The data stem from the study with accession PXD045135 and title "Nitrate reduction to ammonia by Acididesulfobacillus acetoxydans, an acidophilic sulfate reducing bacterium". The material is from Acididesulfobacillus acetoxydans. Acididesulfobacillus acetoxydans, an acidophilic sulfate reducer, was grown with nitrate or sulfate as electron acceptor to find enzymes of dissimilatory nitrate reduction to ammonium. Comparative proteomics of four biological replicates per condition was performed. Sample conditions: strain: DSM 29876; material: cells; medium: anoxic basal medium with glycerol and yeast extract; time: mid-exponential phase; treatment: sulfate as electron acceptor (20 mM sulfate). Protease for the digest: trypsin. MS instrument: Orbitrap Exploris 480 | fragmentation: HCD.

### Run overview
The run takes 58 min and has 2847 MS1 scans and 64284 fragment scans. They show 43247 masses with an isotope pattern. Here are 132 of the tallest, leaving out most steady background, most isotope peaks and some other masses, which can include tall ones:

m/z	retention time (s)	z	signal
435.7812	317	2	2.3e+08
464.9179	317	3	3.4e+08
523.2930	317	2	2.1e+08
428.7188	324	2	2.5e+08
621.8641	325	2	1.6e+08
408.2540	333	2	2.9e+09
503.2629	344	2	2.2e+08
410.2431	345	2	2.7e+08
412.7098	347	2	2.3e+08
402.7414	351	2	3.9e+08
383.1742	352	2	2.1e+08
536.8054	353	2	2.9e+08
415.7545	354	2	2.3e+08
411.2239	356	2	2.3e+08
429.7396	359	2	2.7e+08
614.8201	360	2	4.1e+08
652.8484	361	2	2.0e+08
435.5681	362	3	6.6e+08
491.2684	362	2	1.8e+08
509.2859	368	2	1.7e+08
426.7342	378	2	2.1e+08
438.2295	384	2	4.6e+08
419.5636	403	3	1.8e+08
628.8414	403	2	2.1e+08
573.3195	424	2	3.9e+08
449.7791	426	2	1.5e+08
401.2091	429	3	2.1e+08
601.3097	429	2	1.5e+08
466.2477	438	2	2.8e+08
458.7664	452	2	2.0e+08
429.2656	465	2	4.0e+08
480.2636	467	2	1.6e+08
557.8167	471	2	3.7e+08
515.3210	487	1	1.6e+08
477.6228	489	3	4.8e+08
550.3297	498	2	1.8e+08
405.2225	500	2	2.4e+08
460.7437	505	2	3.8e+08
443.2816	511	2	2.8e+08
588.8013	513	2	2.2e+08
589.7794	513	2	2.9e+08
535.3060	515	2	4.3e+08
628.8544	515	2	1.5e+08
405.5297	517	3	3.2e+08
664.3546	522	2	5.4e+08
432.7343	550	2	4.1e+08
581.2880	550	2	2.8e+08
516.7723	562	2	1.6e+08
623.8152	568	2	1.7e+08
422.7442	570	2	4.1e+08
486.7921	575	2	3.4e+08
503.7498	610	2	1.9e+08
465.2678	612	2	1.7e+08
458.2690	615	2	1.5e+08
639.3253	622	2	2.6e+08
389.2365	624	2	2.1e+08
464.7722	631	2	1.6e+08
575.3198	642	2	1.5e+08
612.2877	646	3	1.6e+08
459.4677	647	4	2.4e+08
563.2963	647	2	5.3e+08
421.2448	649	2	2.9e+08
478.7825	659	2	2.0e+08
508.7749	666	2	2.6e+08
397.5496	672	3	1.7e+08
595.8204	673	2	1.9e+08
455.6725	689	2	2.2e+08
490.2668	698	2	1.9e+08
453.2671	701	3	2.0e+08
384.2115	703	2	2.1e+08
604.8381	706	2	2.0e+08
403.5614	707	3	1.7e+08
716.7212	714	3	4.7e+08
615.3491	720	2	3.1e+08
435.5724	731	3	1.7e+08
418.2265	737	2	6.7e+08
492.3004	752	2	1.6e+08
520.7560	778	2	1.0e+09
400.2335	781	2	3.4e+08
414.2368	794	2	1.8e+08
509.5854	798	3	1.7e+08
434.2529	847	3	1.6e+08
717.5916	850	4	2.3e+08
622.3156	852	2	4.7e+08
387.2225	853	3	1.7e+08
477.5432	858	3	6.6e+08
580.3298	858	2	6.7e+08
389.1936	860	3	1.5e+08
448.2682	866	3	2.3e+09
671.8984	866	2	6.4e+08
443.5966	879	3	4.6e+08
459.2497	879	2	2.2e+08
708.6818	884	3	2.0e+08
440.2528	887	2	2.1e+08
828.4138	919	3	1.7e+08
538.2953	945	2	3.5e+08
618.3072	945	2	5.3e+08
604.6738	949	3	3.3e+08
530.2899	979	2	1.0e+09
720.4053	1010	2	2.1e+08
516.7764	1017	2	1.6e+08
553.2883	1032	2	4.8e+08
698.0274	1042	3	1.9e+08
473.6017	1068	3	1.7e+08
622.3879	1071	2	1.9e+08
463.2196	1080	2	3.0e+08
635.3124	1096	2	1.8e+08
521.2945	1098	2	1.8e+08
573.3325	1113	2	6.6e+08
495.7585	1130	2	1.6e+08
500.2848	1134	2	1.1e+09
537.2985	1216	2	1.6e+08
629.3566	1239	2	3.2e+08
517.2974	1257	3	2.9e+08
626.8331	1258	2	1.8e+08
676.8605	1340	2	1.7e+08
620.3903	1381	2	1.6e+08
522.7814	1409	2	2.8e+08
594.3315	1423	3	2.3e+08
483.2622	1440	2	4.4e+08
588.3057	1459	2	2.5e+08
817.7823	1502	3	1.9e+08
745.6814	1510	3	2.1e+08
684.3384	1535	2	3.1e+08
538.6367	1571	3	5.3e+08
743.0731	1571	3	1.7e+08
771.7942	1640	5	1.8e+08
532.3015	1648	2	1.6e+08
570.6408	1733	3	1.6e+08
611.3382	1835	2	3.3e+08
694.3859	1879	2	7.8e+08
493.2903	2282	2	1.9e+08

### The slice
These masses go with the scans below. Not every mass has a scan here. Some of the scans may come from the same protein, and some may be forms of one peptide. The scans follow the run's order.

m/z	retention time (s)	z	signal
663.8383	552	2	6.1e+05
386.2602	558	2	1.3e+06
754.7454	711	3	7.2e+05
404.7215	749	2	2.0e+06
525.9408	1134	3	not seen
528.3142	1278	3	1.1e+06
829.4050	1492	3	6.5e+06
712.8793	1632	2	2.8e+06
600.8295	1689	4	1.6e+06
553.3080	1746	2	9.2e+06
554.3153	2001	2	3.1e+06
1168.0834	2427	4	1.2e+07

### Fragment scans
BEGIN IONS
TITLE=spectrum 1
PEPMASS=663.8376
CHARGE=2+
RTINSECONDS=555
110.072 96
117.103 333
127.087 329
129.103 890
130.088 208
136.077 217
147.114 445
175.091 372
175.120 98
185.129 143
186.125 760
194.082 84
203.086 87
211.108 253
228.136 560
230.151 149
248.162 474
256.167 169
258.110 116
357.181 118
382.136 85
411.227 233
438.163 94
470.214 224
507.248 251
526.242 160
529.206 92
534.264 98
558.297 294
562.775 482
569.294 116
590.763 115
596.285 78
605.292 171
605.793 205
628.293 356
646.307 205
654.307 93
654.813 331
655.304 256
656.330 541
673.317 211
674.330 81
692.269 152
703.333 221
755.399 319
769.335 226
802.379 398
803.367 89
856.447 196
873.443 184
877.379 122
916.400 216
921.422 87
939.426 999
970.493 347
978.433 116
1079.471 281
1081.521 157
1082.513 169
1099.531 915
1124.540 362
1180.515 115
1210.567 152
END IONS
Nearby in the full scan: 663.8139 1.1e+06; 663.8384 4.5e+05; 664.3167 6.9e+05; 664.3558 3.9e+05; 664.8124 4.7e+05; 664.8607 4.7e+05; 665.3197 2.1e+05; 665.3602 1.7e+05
Top hit: VQENTVSSATYK
ID confidence: 95%
Not ruled out: none close
Explained peaks:
ion	m/z
y1-H2O	129.103
y1-NH3	130.088
Imm-Y	136.077
y1	147.114
b2-NH3	211.108
b2	228.136
b3	357.181
y3	411.227
y5	569.294
y11-H2O++	605.292
y11-NH3++	605.793
b6-NH3	654.307
y6	656.330
y7	755.399
y8	856.447
y9	970.493
y10-H2O	1081.521
y10-NH3	1082.513
y10	1099.531
y11-NH3	1210.567
Apparently also in the isolation window: AMGKHEDFYTK/2 at m/z 663.81, with b2 203.086, y2 248.162, y4 558.297, b7 769.335, b8 916.400, y7 939.426, b9 1079.471, y9 1124.540, b10 1180.515

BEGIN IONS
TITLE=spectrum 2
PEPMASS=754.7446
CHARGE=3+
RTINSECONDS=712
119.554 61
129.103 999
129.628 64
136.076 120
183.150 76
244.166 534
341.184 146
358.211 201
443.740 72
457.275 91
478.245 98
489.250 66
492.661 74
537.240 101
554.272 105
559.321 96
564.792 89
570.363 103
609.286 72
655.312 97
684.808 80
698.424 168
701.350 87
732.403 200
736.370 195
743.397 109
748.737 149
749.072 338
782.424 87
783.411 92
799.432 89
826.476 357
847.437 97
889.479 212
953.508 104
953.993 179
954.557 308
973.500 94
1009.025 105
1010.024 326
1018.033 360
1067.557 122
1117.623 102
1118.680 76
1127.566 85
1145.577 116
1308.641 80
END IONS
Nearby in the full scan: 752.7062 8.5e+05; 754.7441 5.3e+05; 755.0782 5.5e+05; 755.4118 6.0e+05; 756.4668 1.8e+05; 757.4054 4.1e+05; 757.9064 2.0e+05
Top hit: KVQENTVSSATYKQQIVNPK
ID confidence: 99%
Not ruled out: none close
Explained peaks:
ion	m/z
y1-H2O	129.103
Imm-Y	136.076
y2	244.166
y3-NH3	341.184
y3	358.211
b8++	443.740
y4	457.275
b9-H2O++	478.245
y9++	559.321
y5	570.363
y6	698.424
y13++	732.403
parent-H2O+++	748.737
parent-NH3+++	749.072
b7	799.432
y7	826.476
y16++	889.479
y17++	953.993
y8	954.557
b9	973.500
y18-H2O++	1009.025
b18++	1010.024
y18++	1018.033
y19++	1067.557
y9	1117.623
b11-H2O	1127.566
b11	1145.577
b12	1308.641

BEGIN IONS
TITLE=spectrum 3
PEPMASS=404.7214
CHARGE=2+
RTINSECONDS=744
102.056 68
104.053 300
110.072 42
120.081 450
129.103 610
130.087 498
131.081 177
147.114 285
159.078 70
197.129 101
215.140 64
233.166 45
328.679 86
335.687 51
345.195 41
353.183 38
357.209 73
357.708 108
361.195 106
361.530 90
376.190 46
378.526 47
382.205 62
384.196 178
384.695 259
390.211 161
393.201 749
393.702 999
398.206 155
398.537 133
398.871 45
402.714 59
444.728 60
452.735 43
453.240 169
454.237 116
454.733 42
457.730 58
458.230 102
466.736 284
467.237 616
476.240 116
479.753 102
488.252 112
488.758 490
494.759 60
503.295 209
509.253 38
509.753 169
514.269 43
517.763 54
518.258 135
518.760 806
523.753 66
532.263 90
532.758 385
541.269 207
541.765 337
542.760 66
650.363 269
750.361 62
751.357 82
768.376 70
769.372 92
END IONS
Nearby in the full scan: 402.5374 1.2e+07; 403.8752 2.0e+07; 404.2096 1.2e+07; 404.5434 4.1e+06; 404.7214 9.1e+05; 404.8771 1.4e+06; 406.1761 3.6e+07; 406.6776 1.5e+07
Top hit: SAFLQSR
ID confidence: 90%
Not ruled out: none close
Explained peaks:
ion	m/z
Imm-F	120.081
a2	131.081
b2	159.078
y3	390.211
y4	503.295
y5	650.363

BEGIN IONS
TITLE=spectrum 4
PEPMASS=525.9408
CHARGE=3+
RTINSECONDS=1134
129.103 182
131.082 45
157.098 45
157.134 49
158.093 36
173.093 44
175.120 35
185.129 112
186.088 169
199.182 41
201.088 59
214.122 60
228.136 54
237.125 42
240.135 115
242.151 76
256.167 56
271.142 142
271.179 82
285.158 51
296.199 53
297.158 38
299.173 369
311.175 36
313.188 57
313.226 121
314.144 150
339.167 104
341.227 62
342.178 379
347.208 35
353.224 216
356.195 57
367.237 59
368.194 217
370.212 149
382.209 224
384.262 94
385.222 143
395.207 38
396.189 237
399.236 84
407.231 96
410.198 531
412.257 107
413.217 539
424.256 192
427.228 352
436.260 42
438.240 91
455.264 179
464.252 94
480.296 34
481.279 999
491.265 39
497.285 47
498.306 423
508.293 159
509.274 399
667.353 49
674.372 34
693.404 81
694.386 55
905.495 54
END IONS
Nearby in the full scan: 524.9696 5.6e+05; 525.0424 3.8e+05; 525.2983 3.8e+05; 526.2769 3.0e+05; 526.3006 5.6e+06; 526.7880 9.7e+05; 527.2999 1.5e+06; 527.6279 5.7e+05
Top hit: AELIDEPDPVAAAHK
ID confidence: 90%
Not ruled out: none close
Explained peaks:
ion	m/z
y1-H2O	129.103
a2	173.093
b2	201.088
y7++	347.208
y5	497.285
y7	693.404
y9	905.495

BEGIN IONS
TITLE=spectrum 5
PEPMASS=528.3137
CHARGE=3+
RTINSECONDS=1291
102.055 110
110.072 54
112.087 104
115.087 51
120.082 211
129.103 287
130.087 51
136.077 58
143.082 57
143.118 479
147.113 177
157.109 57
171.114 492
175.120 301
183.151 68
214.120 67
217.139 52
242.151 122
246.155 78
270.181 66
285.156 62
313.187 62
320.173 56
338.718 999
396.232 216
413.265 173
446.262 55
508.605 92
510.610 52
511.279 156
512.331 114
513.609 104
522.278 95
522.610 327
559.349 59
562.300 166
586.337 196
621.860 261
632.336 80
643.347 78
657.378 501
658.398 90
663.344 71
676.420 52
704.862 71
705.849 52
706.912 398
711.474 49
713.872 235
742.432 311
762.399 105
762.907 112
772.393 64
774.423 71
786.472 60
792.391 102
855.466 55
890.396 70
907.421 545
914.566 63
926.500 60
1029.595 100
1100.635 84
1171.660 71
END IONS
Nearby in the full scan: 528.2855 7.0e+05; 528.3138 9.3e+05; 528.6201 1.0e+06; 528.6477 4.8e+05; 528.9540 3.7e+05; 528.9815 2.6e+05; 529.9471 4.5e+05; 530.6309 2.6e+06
Top hit: VAVAAAADKQVLEAVK
ID confidence: 99%
Not ruled out: none close
Explained peaks:
ion	m/z
Imm-E	102.055
y1-H2O	129.103
y1-NH3	130.087
a2	143.118
y1	147.113
b2	171.114
internal AAA	214.120
internal AVA	242.151
b3	270.181
internal AAAA	285.156
internal AVAA	313.187
y4	446.262
y5	559.349
y11++	586.337
y12++	621.860
y13++	657.378
y14++	706.912
y15++	742.432
y7	786.472
y8	914.566
y9	1029.595
y10	1100.635
y11	1171.660
Apparently also in the isolation window: RYLETEDFVVRR/3 at m/z 528.29, with y1 175.120, b2 320.173, b4 562.300, b5 663.344, b6 792.391, b7 907.421

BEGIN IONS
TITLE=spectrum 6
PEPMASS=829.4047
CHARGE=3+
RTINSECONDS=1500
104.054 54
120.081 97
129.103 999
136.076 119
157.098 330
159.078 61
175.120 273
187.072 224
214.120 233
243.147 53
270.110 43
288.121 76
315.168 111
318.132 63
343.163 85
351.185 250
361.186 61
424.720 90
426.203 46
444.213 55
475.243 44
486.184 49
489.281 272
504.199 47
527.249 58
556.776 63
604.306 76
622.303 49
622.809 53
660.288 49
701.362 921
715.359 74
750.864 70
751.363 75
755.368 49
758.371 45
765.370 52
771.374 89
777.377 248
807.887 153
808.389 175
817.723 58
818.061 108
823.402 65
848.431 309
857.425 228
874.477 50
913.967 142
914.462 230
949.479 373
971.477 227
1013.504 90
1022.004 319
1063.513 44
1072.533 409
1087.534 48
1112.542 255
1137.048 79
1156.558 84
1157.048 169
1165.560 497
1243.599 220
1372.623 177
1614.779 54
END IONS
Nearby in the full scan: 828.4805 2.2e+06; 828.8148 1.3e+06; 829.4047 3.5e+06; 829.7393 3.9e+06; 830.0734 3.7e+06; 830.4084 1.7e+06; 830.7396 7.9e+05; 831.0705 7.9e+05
Top hit: GVGETTDIVNKEMYTFPDKADR
ID confidence: 99%
Not ruled out: none close
Explained peaks:
ion	m/z
Imm-M	104.054
Imm-F	120.081
a2	129.103
Imm-Y	136.076
b2	157.098
internal GE-CO	159.078
y1	175.120
internal GE	187.072
b3	214.120
internal NK	243.147
internal GET-H2O	270.110
internal GET	288.121
a4	315.168
internal TTD	318.132
b4	343.163
y6++	351.185
y3	361.186
y7++	424.720
b5-H2O	426.203
b5	444.213
y8++	475.243
y4	489.281
b6-H2O	527.249
y9++	556.776
y5	604.306
b7	660.288
y6	701.362
y12++	750.864
y12++ isotope	751.363
b8-H2O	755.368
y19+++	758.371
y20+++	777.377
y13++	807.887
y13++ isotope	808.389
parent-H2O+++	823.402
y7	848.431
y14++	857.425
y15++	913.967
y15++ isotope	914.462
y8	949.479
y16++	971.477
y17++	1022.004
b19++	1063.513
y18++	1072.533
y9	1112.542
y19++	1137.048
b21++	1156.558
y20-NH3++	1157.048
y20++	1165.560
parent++	1243.599
y11	1372.623
y13	1614.779

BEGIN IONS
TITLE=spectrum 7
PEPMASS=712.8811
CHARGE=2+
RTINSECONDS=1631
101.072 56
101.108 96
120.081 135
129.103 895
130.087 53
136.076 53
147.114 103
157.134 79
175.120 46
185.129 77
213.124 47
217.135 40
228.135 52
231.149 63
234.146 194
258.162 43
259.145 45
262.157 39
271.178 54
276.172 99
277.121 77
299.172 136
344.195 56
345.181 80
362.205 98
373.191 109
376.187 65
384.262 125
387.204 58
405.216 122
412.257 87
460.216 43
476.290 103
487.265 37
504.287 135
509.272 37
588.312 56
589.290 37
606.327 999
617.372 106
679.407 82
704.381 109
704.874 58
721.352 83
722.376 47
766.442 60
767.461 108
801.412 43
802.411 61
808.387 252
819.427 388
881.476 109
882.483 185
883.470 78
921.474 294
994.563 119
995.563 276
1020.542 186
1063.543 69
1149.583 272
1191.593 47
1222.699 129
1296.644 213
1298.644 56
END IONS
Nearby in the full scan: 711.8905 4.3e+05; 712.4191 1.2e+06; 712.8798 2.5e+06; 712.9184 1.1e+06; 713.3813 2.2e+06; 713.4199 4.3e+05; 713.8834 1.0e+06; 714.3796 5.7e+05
Top hit: KFEVLSDPFQSK
ID confidence: 99%
Not ruled out: none close
Explained peaks:
ion	m/z
Imm-Q	101.072
a1	101.108
Imm-F	120.081
y1-H2O	129.103
y1-NH3	130.087
y1	147.114
y2	234.146
b2-H2O	258.162
b2-NH3	259.145
b2	276.172
internal FE	277.121
y3-H2O	344.195
y3-NH3	345.181
y3	362.205
internal PFQ	373.191
internal FEV	376.187
b3-H2O	387.204
b3	405.216
a4	476.290
b4-NH3	487.265
b4	504.287
y4	509.272
y5-H2O	588.312
y5-NH3	589.290
y5	606.327
b5	617.372
y6	721.352
b7-H2O	801.412
b7-NH3	802.411
y7	808.387
b7	819.427
y8	921.474
y9	1020.542
b9	1063.543
y10	1149.583
b10	1191.593
y11	1296.644

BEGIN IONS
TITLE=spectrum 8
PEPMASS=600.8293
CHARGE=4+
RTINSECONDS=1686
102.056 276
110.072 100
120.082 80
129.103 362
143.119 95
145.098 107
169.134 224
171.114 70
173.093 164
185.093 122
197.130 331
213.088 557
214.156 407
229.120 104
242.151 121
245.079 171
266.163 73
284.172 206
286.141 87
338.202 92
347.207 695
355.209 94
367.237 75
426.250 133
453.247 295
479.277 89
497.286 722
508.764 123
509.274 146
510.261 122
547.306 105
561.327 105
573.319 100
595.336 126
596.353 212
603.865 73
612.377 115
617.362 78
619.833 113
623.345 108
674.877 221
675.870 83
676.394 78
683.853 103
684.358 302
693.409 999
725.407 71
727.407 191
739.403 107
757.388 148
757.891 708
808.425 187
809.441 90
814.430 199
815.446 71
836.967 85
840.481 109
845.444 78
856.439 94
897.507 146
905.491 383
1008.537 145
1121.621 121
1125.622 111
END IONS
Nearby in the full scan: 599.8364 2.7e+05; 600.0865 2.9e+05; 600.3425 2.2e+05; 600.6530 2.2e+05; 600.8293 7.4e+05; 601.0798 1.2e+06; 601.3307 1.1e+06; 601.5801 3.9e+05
Compared with scan 4, this peptide measures about 824.49 Da heavier. Recurring here: scan 4's y5, y7, y7++ and y9.
Top hit: QIGLDLGKAELIDEPDPVAAAHK
ID confidence: 90%
Not ruled out: none close
Explained peaks:
ion	m/z
Imm-E	102.056
Imm-H	110.072
y1-H2O	129.103
internal IG-CO	143.119
internal PV-CO	169.134
internal IG	171.114
internal PD-CO	185.093
internal PV	197.130
internal PD	213.088
a2	214.156
internal LD	229.120
b2	242.151
internal DE	245.079
y2-H2O	266.163
y2	284.172
internal GLD	286.141
y7++	347.207
y3	355.209
y4	426.250
y9++	453.247
y5	497.286
y10-H2O++	508.764
b5-H2O	509.274
b5-NH3	510.261
y6	596.353
b12-H2O++	617.362
b6-NH3	623.345
b13-H2O++	674.877
y7	693.409
b14-H2O++	739.403
y8	808.425
b16-H2O++	845.444
y9	905.491
b10-NH3	1008.537
b11-NH3	1121.621

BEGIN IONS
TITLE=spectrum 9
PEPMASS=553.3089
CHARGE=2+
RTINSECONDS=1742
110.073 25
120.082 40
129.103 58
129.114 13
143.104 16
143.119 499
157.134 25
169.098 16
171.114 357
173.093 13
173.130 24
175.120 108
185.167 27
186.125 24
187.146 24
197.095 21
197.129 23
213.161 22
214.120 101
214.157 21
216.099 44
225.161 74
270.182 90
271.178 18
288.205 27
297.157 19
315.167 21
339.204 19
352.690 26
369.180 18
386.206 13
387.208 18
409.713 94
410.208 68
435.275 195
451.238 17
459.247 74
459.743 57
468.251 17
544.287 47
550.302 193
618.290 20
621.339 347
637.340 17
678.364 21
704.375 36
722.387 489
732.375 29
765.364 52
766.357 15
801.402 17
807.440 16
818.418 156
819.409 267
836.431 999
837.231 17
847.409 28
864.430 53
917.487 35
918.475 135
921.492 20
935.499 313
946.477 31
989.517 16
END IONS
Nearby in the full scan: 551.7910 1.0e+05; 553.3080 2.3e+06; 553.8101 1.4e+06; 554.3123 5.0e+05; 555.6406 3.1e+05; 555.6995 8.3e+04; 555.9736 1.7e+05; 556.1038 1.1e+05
Top hit: GLVNTADFLR
ID confidence: 99%
Not ruled out: none close
Explained peaks:
ion	m/z
Imm-F	120.082
Imm-R	129.114
a2	143.119
b2	171.114
internal TA	173.093
y1	175.120
internal LV-CO	185.167
internal VN-CO	186.125
internal LV	213.161
internal VN	214.120
internal NT	216.099
b3	270.182
y2-NH3	271.178
y2	288.205
internal VNT-H2O	297.157
internal VNT	315.167
y6-H2O++	352.690
internal VNTA	386.206
y7-H2O++	409.713
y7-NH3++	410.208
y3	435.275
y8-H2O++	459.247
y8-NH3++	459.743
y8++	468.251
y4	550.302
y5	621.339
y6-H2O	704.375
y6	722.387
y7-NH3	819.409
y7	836.431
y8-H2O	917.487
y8-NH3	918.475
y8	935.499

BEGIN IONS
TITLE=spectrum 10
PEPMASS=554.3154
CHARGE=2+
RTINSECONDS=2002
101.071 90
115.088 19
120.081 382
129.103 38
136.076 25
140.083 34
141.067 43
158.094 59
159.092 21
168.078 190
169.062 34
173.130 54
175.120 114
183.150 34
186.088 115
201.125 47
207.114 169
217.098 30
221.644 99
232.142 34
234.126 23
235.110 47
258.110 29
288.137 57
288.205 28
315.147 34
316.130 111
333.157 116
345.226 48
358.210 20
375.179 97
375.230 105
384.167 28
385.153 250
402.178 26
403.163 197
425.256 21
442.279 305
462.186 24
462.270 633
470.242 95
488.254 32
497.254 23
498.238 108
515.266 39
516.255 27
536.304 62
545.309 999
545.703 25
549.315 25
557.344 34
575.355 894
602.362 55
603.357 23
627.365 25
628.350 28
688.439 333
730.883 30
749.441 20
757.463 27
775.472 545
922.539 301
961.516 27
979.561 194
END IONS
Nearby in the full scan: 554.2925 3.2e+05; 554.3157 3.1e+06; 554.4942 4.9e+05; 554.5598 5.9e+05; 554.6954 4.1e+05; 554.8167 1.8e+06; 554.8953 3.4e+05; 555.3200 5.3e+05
Top hit: QGFSLLSSLR
ID confidence: 99%
Not ruled out: none close
Explained peaks:
ion	m/z
a1	101.071
Imm-F	120.081
a2	158.094
b2-H2O	168.078
b2-NH3	169.062
internal SL-CO	173.130
y1	175.120
b2	186.088
internal SL	201.125
internal FS-CO	207.114
internal FS-H2O	217.098
internal FS	235.110
y2	288.205
b3-H2O	315.147
b3-NH3	316.130
b3	333.157
y3-NH3	358.210
b4-H2O	402.178
b4-NH3	403.163
y4	462.270
b5-H2O	515.266
parent-H2O++	545.309
y5-H2O	557.344
y5	575.355
b6-H2O	628.350
y6	688.439
y7-H2O	757.463
y7	775.472
y8	922.539
y9	979.561

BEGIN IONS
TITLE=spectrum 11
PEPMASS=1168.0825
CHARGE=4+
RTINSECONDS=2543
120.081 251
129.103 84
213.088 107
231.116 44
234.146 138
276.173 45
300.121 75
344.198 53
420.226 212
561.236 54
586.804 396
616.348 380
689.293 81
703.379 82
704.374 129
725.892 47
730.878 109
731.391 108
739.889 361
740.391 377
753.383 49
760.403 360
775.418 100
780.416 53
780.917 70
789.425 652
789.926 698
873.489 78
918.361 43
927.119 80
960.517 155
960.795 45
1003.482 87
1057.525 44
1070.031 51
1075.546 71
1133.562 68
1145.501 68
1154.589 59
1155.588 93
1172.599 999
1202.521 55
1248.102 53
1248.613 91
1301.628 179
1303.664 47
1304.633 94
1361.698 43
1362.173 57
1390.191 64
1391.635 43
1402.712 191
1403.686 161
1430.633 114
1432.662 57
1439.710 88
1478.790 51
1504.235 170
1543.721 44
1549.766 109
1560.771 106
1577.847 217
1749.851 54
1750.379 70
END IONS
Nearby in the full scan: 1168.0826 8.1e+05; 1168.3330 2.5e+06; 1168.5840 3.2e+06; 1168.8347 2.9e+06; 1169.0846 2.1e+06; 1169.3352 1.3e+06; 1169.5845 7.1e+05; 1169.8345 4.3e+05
Top hit: no peptide assigned

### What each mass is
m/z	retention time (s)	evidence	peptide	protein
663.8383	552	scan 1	VQENTVSSATYK	Conserved protein (A0A8S0W217)
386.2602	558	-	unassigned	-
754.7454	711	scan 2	KVQENTVSSATYKQQIVNPK	Conserved protein (A0A8S0W217)
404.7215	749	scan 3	SAFLQSR	Alcohol dehydrogenase, iron-type, conserved site (A0A8S0W1X7)
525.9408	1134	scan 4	AELIDEPDPVAAAHK	Phosphate acetyltransferase (A0A8S0WQP3)
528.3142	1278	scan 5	VAVAAAADKQVLEAVK	Phosphate acetyltransferase (A0A8S0WQP3)
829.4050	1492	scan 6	GVGETTDIVNKEMYTFPDKADR	hisS
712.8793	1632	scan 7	KFEVLSDPFQSK	Conserved protein (A0A8S0W217)
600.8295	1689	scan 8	QIGLDLGKAELIDEPDPVAAAHK	Phosphate acetyltransferase (A0A8S0WQP3)
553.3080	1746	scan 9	GLVNTADFLR	Phosphate acetyltransferase (A0A8S0WQP3)
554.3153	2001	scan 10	QGFSLLSSLR	hisS
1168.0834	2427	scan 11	unassigned	-

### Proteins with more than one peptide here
- Scans 1, 2 and 7: 3 peptides of Conserved protein (DEACI_0900, A0A8S0W217). These scans cover residues 131-142 and 273-292 of its 412 residues.
- Scans 4, 5, 8 and 9: 4 peptides of Phosphate acetyltransferase (DEACI_0827, A0A8S0WQP3). These scans cover residues 21-36, 61-83 and 99-108 of its 303 residues.
- Scans 6 and 10: 2 peptides of Histidine--tRNA ligase (hisS, A0A8S0WYW9). These scans cover residues 53-74 and 341-350 of its 425 residues.